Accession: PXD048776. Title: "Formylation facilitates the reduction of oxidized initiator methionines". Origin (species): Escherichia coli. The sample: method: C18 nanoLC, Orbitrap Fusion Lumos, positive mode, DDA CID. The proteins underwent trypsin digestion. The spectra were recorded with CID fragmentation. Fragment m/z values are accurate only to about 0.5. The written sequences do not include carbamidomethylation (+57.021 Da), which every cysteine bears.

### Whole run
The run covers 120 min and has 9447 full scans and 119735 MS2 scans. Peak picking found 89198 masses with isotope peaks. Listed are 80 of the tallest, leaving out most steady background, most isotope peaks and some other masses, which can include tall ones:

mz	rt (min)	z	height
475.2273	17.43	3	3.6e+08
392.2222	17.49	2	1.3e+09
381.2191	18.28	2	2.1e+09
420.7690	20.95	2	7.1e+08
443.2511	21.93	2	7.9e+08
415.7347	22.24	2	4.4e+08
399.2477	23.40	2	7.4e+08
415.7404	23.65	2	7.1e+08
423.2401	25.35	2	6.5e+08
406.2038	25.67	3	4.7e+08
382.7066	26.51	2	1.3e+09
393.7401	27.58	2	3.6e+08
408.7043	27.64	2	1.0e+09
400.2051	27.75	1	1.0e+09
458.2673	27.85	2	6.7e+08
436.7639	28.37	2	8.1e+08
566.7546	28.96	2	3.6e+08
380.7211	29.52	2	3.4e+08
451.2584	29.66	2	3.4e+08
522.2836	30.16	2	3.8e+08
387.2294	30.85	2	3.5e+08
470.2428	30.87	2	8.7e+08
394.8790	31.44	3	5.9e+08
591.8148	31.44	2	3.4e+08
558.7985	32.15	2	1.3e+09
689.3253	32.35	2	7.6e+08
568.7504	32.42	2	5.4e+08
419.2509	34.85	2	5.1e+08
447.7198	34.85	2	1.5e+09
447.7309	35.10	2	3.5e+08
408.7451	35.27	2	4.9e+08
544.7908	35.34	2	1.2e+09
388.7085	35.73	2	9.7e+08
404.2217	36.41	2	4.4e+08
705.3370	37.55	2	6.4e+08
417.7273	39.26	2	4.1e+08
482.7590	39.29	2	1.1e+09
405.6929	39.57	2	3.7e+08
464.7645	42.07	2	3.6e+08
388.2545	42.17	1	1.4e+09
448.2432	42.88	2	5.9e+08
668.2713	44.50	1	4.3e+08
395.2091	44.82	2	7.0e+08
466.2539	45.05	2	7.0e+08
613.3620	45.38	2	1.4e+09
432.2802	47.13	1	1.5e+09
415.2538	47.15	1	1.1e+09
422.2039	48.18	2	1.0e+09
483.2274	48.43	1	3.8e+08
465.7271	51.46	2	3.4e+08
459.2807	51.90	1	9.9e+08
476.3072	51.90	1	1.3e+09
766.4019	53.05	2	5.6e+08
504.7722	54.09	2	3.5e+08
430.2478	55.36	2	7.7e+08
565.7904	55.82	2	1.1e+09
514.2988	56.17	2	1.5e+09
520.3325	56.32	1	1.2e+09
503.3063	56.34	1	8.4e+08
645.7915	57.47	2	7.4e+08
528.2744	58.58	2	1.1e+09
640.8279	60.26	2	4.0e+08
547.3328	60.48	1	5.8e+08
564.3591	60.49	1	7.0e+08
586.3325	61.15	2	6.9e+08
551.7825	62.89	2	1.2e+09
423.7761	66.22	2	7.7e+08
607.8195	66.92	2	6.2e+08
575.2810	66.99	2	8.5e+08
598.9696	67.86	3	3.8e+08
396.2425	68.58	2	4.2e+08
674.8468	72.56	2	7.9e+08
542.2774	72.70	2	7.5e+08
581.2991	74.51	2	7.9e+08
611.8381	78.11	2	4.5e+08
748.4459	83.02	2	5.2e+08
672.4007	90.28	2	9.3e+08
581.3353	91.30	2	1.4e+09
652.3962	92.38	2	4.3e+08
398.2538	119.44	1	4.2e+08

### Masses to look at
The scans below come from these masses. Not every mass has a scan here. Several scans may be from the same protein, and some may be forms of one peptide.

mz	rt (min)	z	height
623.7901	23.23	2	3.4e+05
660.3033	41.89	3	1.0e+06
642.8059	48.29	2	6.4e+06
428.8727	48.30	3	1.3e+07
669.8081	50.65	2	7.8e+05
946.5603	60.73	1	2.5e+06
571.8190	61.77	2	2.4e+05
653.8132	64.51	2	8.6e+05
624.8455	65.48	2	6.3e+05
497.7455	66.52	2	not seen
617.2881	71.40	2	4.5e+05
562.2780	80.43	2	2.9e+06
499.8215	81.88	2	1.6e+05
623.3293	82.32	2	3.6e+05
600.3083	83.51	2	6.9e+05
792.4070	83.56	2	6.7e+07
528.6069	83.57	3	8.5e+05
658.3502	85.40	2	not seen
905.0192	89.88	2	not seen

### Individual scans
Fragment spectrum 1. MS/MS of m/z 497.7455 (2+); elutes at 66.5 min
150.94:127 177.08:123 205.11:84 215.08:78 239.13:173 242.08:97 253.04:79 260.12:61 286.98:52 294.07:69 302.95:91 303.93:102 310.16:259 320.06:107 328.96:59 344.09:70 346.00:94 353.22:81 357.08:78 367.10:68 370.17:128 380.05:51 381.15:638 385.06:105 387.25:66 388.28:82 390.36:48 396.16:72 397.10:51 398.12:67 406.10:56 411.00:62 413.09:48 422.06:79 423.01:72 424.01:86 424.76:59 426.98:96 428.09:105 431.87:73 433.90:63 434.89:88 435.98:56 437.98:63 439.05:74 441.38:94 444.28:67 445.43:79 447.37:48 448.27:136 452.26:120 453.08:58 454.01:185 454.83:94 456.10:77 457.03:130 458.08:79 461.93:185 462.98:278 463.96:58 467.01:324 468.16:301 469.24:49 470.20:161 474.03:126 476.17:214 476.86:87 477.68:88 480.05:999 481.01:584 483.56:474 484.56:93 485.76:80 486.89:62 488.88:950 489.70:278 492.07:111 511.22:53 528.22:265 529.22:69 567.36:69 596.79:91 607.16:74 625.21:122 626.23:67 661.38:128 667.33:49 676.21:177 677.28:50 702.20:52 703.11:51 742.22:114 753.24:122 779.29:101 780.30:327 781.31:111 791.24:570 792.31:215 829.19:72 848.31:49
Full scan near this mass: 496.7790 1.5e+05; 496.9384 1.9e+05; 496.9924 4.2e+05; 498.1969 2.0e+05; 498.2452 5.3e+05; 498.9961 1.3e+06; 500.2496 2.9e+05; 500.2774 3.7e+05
Best match: GLAQGTDVSF 55%
Protein: Large ribosomal subunit protein uL16 (rplP, P0ADY9), if the peptide is right
Labelled peaks:
- 253.04: y2
- 467.01: y4
- 625.21: y6
- 753.24: y7
- 242.08: b3
- 370.17: b4
- 528.22: b6
- 742.22: b8
- 607.16: y6-H2O
- 353.22: b4-NH3
- 511.22: b6-NH3
- 488.88: p-H2O(2+)
- 529.22: b6 M+1

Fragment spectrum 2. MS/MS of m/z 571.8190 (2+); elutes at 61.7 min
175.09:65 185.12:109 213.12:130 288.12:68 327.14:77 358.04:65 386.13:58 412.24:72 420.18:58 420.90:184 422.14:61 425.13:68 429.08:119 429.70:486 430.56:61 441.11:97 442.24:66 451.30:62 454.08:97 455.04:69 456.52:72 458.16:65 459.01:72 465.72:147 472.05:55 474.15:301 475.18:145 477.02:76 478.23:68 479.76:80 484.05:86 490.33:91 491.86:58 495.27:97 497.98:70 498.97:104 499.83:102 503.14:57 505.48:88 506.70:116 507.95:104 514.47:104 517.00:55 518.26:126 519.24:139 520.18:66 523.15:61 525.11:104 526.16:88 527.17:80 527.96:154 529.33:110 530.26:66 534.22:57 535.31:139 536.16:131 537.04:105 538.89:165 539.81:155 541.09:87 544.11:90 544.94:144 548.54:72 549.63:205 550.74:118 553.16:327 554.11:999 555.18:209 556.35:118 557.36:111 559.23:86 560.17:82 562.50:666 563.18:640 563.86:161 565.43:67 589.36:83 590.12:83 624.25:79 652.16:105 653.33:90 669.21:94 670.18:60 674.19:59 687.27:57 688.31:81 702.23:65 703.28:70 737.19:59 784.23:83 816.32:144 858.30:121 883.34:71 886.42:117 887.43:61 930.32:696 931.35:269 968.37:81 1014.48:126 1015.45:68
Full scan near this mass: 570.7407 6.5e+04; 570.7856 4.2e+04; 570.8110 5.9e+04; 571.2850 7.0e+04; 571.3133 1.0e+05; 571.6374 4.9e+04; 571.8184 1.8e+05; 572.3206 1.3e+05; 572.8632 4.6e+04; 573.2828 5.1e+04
Best match: IVNNEVWLR 98%
Protein: 2-succinylbenzoate--CoA ligase (menE, P37353)
Labelled peaks:
- 175.09: y1
- 288.12: y2
- 474.15: y3
- 702.23: y5
- 816.32: y6
- 930.32: y7
- 465.72: y7(2+)
- 213.12: b2
- 327.14: b3
- 441.11: b4
- 669.21: b6
- 968.37: b8
- 553.16: b5-NH3
- 652.16: b6-NH3
- 185.12: a2
- 562.50: p-H2O(2+)
- 931.35: y7 M+1

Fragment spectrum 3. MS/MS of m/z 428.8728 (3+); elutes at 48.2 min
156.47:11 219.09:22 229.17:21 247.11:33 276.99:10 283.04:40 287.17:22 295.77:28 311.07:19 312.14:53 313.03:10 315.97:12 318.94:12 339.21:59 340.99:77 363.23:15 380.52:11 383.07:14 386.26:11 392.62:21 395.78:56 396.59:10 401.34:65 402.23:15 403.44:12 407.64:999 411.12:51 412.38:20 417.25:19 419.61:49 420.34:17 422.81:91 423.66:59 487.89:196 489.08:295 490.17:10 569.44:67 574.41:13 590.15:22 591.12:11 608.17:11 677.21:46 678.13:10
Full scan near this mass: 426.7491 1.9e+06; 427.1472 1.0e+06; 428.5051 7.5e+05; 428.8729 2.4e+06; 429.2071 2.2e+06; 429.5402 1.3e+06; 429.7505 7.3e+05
Best match: M[Oxidation]YLALSYDHR 99%
Protein: Dihydrolipoyllysine-residue succinyltransferase component of 2-oxoglutarate dehydrogenase complex (sucB, P0AFG7)
Labelled peaks:
- 312.14: y2
- 677.21: y5
- 395.78: y6(2+)
- 487.89: y8(2+)
- 569.44: y9(2+)
- 283.04: a2
- 678.13: y5 M+1

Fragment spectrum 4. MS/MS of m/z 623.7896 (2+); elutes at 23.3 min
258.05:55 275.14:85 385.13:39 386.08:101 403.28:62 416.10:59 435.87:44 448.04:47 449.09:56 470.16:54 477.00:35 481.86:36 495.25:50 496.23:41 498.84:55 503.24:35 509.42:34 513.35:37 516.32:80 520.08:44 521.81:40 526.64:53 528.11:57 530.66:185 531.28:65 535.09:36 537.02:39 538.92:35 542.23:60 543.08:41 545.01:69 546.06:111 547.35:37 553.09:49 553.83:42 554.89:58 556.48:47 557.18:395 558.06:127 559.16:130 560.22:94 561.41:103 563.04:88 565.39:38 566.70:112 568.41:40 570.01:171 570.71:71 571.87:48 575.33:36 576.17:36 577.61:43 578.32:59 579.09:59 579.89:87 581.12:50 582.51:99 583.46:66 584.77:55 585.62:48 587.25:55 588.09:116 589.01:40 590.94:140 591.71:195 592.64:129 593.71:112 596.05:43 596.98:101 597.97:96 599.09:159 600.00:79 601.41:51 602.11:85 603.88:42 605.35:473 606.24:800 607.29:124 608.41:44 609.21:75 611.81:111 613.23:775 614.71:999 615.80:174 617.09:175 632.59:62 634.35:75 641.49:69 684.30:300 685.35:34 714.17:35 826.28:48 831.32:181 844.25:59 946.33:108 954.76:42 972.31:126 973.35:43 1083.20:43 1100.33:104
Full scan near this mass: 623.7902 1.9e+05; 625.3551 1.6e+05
Best match: ADNDM[Oxidation]APLQQK 99%
Protein: Uncharacterized protein YhhM (yhhM, P37615)
Labelled peaks:
- 275.14: y2
- 403.28: y3
- 516.32: y4
- 613.23: y5
- 684.30: y6
- 831.32: y7
- 946.33: y8
- 530.66: y9(2+)
- 588.09: y10(2+)
- 563.04: b5
- 844.25: b8
- 972.31: b9
- 1100.33: b10
- 258.05: y2-NH3
- 385.13: y3-H2O
- 386.08: y3-NH3
- 545.01: b5-H2O
- 546.06: b5-NH3
- 617.09: b6-NH3
- 714.17: b7-NH3
- 826.28: b8-H2O
- 535.09: a5
- 614.71: p-H2O(2+)
- 685.35: y6 M+1
- 973.35: b9 M+1

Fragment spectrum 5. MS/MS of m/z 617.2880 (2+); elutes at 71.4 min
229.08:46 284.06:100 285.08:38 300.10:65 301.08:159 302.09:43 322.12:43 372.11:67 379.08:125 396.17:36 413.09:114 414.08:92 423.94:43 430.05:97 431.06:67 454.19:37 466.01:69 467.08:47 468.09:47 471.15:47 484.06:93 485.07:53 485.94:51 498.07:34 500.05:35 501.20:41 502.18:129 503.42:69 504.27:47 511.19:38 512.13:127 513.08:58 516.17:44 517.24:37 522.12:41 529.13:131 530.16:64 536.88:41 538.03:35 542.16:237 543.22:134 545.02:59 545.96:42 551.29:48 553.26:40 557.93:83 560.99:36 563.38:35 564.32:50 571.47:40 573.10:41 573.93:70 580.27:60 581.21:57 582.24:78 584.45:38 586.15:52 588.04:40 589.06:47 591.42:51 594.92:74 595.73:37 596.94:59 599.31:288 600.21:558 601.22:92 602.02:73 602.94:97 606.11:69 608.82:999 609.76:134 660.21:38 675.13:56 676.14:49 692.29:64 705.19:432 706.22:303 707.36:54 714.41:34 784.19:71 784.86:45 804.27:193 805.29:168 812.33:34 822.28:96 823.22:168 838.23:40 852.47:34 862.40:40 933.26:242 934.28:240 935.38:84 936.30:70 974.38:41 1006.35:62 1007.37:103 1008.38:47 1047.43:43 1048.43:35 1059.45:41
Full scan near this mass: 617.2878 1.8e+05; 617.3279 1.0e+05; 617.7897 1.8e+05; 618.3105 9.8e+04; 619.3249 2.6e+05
Best match: WNEVYYGFR 99%
Protein: L-arabinose isomerase (araA, P58538)
Labelled peaks:
- 322.12: y2
- 379.08: y3
- 542.16: y4
- 705.19: y5
- 804.27: y6
- 933.26: y7
- 1047.43: y8
- 301.08: b2
- 430.05: b3
- 529.13: b4
- 692.29: b5
- 284.06: b2-NH3
- 413.09: b3-NH3
- 511.19: b4-H2O
- 512.13: b4-NH3
- 675.13: b5-NH3
- 838.23: b6-NH3
- 513.08: b4-NH3 M+1
- 1048.43: y8 M+1

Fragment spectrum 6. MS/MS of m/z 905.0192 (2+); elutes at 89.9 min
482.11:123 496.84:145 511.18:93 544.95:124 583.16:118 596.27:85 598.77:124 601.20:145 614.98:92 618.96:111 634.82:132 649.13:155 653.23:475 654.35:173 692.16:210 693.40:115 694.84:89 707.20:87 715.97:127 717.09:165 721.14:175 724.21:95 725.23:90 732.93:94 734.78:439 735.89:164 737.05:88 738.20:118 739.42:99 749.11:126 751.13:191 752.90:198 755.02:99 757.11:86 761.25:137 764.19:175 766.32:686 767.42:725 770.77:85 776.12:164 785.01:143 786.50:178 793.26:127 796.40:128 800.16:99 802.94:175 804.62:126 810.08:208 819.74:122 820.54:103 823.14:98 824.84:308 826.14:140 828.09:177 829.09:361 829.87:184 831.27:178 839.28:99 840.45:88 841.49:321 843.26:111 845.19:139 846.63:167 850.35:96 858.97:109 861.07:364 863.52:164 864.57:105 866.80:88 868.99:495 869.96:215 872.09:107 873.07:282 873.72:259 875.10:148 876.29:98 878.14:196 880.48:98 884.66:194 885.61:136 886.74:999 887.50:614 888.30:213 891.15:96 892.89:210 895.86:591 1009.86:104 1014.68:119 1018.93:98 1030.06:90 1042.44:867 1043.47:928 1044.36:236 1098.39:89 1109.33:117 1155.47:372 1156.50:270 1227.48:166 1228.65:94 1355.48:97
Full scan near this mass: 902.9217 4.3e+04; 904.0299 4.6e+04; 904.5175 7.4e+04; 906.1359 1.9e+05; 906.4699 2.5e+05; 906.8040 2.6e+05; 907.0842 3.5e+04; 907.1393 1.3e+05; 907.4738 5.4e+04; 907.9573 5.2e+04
Best match: no peptide assigned

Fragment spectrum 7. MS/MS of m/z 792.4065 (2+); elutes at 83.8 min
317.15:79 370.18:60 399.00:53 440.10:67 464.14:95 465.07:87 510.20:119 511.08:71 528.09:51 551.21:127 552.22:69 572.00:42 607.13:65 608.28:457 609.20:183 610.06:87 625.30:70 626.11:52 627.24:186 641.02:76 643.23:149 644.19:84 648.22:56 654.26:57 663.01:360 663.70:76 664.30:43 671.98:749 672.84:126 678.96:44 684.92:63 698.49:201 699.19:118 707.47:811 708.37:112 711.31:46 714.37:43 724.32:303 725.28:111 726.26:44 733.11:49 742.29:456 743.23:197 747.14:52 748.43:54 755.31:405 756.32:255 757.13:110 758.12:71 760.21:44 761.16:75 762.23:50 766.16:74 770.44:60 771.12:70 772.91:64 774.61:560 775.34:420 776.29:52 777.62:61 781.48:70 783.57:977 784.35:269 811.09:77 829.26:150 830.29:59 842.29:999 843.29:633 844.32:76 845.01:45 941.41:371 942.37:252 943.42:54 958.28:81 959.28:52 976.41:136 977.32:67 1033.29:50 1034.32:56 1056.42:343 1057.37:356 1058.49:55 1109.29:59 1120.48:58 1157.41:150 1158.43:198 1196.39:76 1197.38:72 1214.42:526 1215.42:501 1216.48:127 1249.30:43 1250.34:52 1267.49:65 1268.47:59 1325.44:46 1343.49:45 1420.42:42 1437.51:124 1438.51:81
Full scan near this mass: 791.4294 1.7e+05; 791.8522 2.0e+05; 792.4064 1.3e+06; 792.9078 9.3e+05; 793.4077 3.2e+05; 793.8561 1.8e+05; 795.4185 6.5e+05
Best match: GLAQGTDVSFGSFGLK 99%
Protein: Large ribosomal subunit protein uL16 (rplP, P0ADY9)
Labelled peaks:
- 317.15: y3
- 464.14: y4
- 551.21: y5
- 608.28: y6
- 755.31: y7
- 842.29: y8
- 941.41: y9
- 1056.42: y10
- 1157.41: y11
- 1214.42: y12
- 671.98: y13(2+)
- 707.47: y14(2+)
- 370.18: b4
- 528.09: b6
- 643.23: b7
- 742.29: b8
- 829.26: b9
- 976.41: b10
- 1120.48: b12
- 1267.49: b13
- 1437.51: b15
- 698.49: y14-H2O(2+)
- 510.20: b6-H2O
- 625.30: b7-H2O
- 724.32: b8-H2O
- 958.28: b10-H2O
- 783.57: p-H2O(2+)
- 609.20: y6 M+1
- 743.23: b8 M+1
- 756.32: y7 M+1
- 830.29: b9 M+1
- 843.29: y8 M+1
- 942.37: y9 M+1
- 977.32: b10 M+1
- 1215.42: y12 M+1
- 1268.47: b13 M+1
- 1438.51: b15 M+1

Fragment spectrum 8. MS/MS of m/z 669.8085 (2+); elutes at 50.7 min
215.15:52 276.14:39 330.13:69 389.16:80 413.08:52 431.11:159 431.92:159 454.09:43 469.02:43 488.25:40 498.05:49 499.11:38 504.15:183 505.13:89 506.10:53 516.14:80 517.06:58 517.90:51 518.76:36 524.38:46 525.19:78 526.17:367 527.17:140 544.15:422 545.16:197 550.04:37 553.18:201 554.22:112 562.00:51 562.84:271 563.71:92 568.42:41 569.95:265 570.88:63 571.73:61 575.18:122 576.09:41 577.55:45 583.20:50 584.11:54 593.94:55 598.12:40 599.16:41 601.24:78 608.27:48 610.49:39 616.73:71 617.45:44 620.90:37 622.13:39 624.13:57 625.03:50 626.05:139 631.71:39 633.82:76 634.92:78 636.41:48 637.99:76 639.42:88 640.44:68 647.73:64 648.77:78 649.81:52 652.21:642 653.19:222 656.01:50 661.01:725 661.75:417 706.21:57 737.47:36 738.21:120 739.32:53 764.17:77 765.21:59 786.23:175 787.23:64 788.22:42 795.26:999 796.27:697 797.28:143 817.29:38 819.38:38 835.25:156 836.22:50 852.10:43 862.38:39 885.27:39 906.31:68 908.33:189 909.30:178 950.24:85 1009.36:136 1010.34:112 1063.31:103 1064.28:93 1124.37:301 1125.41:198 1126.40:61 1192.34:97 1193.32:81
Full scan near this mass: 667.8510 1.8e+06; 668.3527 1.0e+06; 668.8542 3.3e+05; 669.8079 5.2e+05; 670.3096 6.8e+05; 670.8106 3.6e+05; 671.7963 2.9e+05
Best match: DVDTLGM[Dioxidation]ADIEK 90%
Protein: Dihydrolipoyllysine-residue succinyltransferase component of 2-oxoglutarate dehydrogenase complex (sucB, P0AFG7)
Labelled peaks:
- 276.14: y2
- 389.16: y3
- 504.15: y4
- 575.18: y5
- 738.21: y6
- 795.26: y7
- 908.33: y8
- 1009.36: y9
- 1124.37: y10
- 562.84: y10(2+)
- 215.15: b2
- 330.13: b3
- 431.11: b4
- 544.15: b5
- 601.24: b6
- 764.17: b7
- 835.25: b8
- 950.24: b9
- 1063.31: b10
- 1192.34: b11
- 413.08: b4-H2O
- 526.17: b5-H2O
- 583.20: b6-H2O
- 817.29: b8-H2O
- 516.14: a5
- 661.01: p-H2O(2+)
- 661.75: p-NH3(2+)
- 527.17: b5-H2O M+1
- 545.16: b5 M+1
- 576.09: y5 M+1
- 739.32: y6 M+1
- 836.22: b8 M+1
- 1125.41: y10 M+1
- 1193.32: b11 M+1

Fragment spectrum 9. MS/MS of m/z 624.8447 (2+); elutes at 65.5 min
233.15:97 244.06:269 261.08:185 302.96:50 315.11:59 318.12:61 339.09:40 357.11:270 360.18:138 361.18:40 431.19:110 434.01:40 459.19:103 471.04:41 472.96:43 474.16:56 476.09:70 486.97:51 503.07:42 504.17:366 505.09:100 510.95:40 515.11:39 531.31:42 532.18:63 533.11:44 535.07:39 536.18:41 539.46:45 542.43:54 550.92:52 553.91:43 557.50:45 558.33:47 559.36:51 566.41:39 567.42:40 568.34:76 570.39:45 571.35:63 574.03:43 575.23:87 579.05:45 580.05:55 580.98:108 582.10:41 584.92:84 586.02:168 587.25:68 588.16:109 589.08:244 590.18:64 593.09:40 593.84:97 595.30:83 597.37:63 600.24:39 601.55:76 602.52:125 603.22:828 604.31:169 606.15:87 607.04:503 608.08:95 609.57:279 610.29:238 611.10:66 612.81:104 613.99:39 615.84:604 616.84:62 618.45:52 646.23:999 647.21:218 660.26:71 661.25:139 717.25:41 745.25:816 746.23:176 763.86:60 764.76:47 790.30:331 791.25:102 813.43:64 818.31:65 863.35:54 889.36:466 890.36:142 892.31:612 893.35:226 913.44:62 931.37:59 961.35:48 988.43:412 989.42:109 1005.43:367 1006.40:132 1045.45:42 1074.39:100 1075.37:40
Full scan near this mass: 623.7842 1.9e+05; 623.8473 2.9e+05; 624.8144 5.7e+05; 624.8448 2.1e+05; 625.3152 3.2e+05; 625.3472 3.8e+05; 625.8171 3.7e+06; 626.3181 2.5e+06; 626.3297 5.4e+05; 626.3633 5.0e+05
Best match: FLVVEETINGK 99%
Protein: Phosphatase NudJ (nudJ, P0AEI8)
Labelled peaks:
- 318.12: y3
- 431.19: y4
- 532.18: y5
- 661.25: y6
- 790.30: y7
- 889.36: y8
- 988.43: y9
- 261.08: b2
- 360.18: b3
- 459.19: b4
- 588.16: b5
- 717.25: b6
- 818.31: b7
- 931.37: b8
- 1045.45: b9
- 244.06: b2-NH3
- 913.44: b8-H2O
- 233.15: a2
- 615.84: p-H2O(2+)
- 361.18: b3 M+1
- 791.25: y7 M+1
- 890.36: y8 M+1
- 989.42: y9 M+1

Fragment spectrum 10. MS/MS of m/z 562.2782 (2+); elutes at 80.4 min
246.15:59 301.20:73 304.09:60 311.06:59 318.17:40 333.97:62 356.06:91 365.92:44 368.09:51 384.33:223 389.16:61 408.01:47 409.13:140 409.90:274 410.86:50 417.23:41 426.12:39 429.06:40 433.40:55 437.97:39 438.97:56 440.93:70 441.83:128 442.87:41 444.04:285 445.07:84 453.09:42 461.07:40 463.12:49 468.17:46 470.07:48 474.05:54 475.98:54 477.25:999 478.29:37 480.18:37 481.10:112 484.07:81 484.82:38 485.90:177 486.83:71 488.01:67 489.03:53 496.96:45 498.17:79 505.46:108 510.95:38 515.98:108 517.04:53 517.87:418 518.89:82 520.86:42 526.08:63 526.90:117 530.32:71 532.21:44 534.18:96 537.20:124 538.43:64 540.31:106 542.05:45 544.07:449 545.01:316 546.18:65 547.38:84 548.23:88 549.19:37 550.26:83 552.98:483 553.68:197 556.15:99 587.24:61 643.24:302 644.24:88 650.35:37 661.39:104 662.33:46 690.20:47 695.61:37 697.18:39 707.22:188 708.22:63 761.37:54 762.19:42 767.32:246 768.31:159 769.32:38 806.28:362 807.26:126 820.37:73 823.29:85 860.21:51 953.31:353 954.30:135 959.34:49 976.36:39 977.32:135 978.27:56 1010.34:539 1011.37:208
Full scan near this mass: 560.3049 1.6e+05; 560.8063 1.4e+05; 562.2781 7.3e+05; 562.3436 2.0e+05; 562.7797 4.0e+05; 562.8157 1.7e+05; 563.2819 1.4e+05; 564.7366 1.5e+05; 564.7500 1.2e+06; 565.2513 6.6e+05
Best match: LGFM[Dioxidation]SFYVK 90%
Protein: Dihydrolipoyllysine-residue succinyltransferase component of 2-oxoglutarate dehydrogenase complex (sucB, P0AFG7)
Labelled peaks:
- 246.15: y2
- 409.13: y3
- 556.15: y4
- 643.24: y5
- 806.28: y6
- 953.31: y7
- 477.25: y7(2+)
- 1010.34: y8
- 318.17: b3
- 481.10: b4
- 977.32: b8
- 463.12: b4-H2O
- 697.18: b6-H2O
- 860.21: b7-H2O
- 959.34: b8-H2O
- 552.98: p-H2O(2+)
- 644.24: y5 M+1
- 807.26: y6 M+1
- 954.30: y7 M+1
- 978.27: b8 M+1
- 1011.37: y8 M+1

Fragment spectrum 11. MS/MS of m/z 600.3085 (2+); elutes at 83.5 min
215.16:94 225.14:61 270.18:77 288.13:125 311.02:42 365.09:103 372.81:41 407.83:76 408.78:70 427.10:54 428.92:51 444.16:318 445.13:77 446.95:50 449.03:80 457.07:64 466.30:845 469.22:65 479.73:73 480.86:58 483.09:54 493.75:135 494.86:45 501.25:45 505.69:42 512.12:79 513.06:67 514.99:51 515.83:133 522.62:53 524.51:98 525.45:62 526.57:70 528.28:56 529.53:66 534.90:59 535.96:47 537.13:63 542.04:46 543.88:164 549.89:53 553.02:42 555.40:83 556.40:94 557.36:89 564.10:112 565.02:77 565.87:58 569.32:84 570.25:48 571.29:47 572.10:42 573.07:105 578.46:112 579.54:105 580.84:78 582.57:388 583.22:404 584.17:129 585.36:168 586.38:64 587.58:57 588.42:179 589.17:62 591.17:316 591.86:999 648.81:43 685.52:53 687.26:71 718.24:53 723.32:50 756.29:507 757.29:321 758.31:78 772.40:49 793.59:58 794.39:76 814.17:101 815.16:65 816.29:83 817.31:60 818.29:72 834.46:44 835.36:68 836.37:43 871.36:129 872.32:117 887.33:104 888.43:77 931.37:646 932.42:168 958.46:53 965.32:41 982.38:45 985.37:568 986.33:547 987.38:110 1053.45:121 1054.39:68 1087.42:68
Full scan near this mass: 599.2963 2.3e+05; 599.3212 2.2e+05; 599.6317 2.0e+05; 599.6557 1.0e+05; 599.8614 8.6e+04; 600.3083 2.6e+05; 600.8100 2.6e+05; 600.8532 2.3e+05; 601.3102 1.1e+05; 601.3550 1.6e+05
Best match: LTNDPFFFAK 99%
Protein: Probable peptidoglycan glycosyltransferase FtsW (ftsW, P0ABG6)
Labelled peaks:
- 365.09: y3
- 756.29: y6
- 871.36: y7
- 985.37: y8
- 543.88: y9(2+)
- 215.16: b2
- 444.16: b4
- 835.36: b7
- 982.38: b8
- 1053.45: b9
- 311.02: b3-H2O
- 427.10: b4-NH3
- 818.29: b7-NH3
- 965.32: b8-NH3
- 591.17: p-H2O(2+)
- 445.13: b4 M+1
- 757.29: y6 M+1
- 836.37: b7 M+1
- 1054.39: b9 M+1

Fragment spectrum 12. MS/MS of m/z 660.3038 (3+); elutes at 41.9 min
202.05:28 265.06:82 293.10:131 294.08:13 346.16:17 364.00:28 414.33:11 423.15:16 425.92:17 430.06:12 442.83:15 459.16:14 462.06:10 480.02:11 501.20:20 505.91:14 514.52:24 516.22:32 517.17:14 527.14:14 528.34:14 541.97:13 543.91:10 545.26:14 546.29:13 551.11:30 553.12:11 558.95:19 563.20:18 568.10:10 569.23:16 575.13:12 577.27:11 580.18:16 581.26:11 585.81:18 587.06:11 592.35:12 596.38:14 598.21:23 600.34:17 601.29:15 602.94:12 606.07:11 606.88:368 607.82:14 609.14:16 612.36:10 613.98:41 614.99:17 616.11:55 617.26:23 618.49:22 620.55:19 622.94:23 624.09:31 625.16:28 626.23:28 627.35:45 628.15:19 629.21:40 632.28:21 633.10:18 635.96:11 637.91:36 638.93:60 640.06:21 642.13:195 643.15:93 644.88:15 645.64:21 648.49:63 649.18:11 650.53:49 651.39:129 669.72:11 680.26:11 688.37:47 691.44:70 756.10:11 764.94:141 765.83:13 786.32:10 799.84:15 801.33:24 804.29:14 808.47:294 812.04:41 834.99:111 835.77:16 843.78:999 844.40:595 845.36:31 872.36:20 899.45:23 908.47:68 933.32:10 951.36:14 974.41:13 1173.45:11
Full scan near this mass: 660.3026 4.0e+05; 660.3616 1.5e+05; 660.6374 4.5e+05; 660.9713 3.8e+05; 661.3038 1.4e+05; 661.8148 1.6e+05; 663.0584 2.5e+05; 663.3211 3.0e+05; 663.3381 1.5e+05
Best match: YEASFKPQSGGM[Oxidation]EQTFR 99%
Protein: Uncharacterized protein YhhM (yhhM, P37615)
Labelled peaks:
- 551.11: y4
- 627.35: y11(2+)
- 691.44: y12(2+)
- 764.94: y13(2+)
- 808.47: y14(2+)
- 843.78: y15(2+)
- 908.47: y16(2+)
- 293.10: b2
- 598.21: b5
- 650.53: b12(2+)
- 834.99: y15-H2O(2+)
- 899.45: y16-H2O(2+)
- 642.13: b12-NH3(2+)
- 265.06: a2

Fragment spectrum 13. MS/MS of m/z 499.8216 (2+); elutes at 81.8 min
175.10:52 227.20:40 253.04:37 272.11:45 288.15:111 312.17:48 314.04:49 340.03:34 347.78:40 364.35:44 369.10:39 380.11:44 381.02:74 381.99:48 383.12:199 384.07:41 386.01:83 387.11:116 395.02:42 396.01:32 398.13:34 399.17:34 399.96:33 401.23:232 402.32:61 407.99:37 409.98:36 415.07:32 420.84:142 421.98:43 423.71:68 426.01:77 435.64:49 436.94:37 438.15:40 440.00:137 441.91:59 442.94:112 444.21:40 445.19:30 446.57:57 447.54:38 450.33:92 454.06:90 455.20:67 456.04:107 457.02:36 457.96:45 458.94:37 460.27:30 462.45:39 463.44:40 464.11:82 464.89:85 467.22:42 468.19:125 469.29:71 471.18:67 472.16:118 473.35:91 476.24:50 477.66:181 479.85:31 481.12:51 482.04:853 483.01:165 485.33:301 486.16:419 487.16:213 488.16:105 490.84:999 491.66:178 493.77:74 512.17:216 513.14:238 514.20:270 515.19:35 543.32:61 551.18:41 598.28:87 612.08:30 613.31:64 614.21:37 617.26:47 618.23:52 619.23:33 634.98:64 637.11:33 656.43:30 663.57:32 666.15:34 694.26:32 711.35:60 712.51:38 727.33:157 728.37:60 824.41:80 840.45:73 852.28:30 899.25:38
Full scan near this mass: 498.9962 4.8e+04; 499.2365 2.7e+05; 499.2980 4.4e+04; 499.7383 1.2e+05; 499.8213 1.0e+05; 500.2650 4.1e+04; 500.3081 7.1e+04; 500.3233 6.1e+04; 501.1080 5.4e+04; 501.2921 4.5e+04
Best match: SAINVLLLR 99%
Protein: Bacteriophage N4 adsorption protein B (nfrB, P0AFA6)
Labelled peaks:
- 175.10: y1
- 288.15: y2
- 401.23: y3
- 514.20: y4
- 613.31: y5
- 727.33: y6
- 840.45: y7
- 420.84: y7(2+)
- 272.11: b3
- 386.01: b4
- 485.33: b5
- 598.28: b6
- 711.35: b7
- 824.41: b8
- 383.12: y3-H2O
- 369.10: b4-NH3
- 467.22: b5-H2O
- 468.19: b5-NH3
- 490.84: p-H2O(2+)
- 384.07: y3-H2O M+1
- 402.32: y3 M+1
- 515.19: y4 M+1
- 728.37: y6 M+1

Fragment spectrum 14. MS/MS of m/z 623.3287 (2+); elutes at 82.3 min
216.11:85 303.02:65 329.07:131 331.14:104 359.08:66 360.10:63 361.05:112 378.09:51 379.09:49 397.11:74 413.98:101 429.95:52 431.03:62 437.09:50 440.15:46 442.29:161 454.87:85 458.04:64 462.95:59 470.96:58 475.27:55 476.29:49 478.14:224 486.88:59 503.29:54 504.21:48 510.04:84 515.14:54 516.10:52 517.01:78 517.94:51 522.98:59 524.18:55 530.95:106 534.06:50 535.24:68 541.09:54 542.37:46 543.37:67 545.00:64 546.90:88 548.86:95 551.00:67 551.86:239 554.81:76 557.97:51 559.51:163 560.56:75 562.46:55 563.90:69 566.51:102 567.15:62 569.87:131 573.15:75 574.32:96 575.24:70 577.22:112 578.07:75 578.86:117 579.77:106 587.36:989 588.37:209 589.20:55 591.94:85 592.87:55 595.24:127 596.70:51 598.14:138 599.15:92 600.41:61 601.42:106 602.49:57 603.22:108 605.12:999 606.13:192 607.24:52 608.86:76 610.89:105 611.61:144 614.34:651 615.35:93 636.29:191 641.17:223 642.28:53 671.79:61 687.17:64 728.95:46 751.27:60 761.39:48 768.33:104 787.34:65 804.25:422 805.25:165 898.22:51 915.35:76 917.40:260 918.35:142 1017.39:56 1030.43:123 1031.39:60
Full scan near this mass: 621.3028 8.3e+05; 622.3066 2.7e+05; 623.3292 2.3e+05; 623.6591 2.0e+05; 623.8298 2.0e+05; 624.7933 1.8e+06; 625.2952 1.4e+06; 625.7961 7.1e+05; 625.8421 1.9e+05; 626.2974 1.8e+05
Best match: TNLLYYFPSK 99%
Protein: HTH-type transcriptional regulator RutR (rutR, Q8X4Z7)
Labelled peaks:
- 331.14: y3
- 478.14: y4
- 641.17: y5
- 804.25: y6
- 917.40: y7
- 1030.43: y8
- 329.07: b3
- 442.29: b4
- 605.12: b5
- 768.33: b6
- 915.35: b7
- 587.36: b5-H2O
- 751.27: b6-NH3
- 577.22: a5
- 216.11: b2 or y2-H2O
- 614.34: p-H2O(2+)
- 588.37: b5-H2O M+1
- 606.13: b5 M+1
- 642.28: y5 M+1
- 805.25: y6 M+1
- 918.35: y7 M+1
- 1031.39: y8 M+1

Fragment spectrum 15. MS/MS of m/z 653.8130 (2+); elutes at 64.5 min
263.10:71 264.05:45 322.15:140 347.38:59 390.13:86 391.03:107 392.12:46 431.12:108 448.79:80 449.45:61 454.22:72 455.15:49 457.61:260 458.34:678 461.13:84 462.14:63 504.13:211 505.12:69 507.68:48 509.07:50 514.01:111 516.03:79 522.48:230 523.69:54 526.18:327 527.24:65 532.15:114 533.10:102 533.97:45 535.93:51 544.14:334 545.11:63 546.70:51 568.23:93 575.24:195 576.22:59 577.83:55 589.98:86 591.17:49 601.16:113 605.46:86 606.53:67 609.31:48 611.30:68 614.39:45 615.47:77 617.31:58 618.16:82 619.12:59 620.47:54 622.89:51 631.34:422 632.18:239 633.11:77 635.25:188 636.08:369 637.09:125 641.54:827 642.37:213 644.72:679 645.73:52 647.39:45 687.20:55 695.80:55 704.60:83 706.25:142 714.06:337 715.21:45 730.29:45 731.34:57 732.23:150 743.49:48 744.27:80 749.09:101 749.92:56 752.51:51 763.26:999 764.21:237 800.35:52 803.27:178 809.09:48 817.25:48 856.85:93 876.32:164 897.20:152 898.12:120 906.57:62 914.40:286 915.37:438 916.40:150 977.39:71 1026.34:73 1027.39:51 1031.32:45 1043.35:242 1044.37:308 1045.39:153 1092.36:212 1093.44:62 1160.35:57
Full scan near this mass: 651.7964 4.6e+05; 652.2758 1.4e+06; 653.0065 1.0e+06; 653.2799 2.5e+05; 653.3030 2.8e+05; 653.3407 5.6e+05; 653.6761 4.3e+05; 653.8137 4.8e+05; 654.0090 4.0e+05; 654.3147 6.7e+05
Against scan 8, this peptide measures about 31.99 Da lighter. Shared peaks include scan 8's b4, b5, b6, y4 and y5. Moved by the same mass: scan 8's b7 to 732.23, b8 to 803.27, b10 to 1031.32, b11 to 1160.35, y6 to 706.25.
Best match: DVDTLGMADIEK 98%
Protein: Dihydrolipoyllysine-residue succinyltransferase component of 2-oxoglutarate dehydrogenase complex (sucB, P0AFG7)
Labelled peaks:
- 504.13: y4
- 575.24: y5
- 706.25: y6
- 763.26: y7
- 876.32: y8
- 977.39: y9
- 1092.36: y10
- 546.70: y10(2+)
- 431.12: b4
- 544.14: b5
- 601.16: b6
- 732.23: b7
- 803.27: b8
- 1031.32: b10
- 1160.35: b11
- 526.18: b5-H2O
- 644.72: p-H2O(2+)
- 505.12: y4 M+1
- 527.24: b5-H2O M+1
- 545.11: b5 M+1
- 576.22: y5 M+1
- 764.21: y7 M+1
- 1093.44: y10 M+1

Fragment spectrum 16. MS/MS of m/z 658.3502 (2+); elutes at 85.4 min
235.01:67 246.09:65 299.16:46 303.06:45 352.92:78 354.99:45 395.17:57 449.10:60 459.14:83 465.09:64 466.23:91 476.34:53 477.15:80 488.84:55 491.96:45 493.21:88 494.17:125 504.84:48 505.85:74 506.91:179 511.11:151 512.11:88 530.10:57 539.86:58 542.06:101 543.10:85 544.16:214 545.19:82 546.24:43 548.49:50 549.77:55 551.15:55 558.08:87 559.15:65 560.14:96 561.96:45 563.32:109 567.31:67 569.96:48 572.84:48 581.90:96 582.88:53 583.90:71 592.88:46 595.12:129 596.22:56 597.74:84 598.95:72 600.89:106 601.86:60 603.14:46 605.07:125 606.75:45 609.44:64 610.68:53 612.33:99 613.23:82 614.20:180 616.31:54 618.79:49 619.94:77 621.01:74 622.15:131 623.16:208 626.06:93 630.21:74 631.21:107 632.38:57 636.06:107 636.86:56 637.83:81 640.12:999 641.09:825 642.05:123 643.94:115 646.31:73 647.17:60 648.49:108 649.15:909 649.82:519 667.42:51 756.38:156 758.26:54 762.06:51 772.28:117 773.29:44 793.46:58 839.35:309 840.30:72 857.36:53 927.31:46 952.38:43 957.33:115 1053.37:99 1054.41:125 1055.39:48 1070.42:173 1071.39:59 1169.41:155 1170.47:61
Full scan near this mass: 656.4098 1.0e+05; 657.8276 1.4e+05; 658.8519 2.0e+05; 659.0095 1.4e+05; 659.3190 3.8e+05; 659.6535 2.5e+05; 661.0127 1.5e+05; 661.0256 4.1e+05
Best match: [Gln->pyro-Glu]-QAM[Oxidation]ETVINALVK 99%
Protein: Fumarase D (fumD, P0ACX7)
Labelled peaks:
- 246.09: y2
- 544.16: y5
- 756.38: y7
- 857.36: y8
- 459.14: b4
- 560.14: b5
- 772.28: b7
- 957.33: b9
- 1070.42: b10
- 1169.41: b11
- 542.06: b5-H2O
- 1053.37: b10-NH3
- 631.21: a6
- 649.15: p-H2O(2+)
- 545.19: y5 M+1
- 773.29: b7 M+1
- 1071.39: b10 M+1
- 1170.47: b11 M+1

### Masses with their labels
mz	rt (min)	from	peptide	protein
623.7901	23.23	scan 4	ADNDM[Oxidation]APLQQK	yhhM
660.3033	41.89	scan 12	YEASFKPQSGGM[Oxidation]EQTFR	yhhM
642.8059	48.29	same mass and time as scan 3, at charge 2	M[Oxidation]YLALSYDHR	sucB
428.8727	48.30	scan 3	M[Oxidation]YLALSYDHR	sucB
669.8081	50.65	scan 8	DVDTLGM[Dioxidation]ADIEK	sucB
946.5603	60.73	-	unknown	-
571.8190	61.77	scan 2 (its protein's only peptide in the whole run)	IVNNEVWLR	menE (rests on one peptide)
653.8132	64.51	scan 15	DVDTLGMADIEK	sucB
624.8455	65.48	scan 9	FLVVEETINGK	nudJ
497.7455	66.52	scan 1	GLAQGTDVSF (uncertain)	rplP, if the peptide is right
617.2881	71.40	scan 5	WNEVYYGFR	araA
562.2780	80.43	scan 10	LGFM[Dioxidation]SFYVK	sucB
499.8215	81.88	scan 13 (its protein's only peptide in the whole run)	SAINVLLLR	nfrB (rests on one peptide)
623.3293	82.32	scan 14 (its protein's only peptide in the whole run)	TNLLYYFPSK	rutR (rests on one peptide)
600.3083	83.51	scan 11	LTNDPFFFAK	ftsW
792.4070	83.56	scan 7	GLAQGTDVSFGSFGLK	rplP
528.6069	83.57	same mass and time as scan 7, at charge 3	GLAQGTDVSFGSFGLK	rplP
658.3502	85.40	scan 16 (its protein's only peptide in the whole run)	[Gln->pyro-Glu]-QAM[Oxidation]ETVINALVK	fumD (rests on one peptide)
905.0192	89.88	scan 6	unknown	-

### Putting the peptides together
- Scans 3, 8, 10 and 15: 3 peptides of Dihydrolipoyllysine-residue succinyltransferase component of 2-oxoglutarate dehydrogenase complex (sucB, P0AFG7). These scans cover residues 232-240, 286-297 and 368-377 of its 405 residues.
- Scans 4 and 12: 2 peptides of Uncharacterized protein YhhM (yhhM, P37615). These scans cover residues 31-41 and 72-88 of its 119 residues.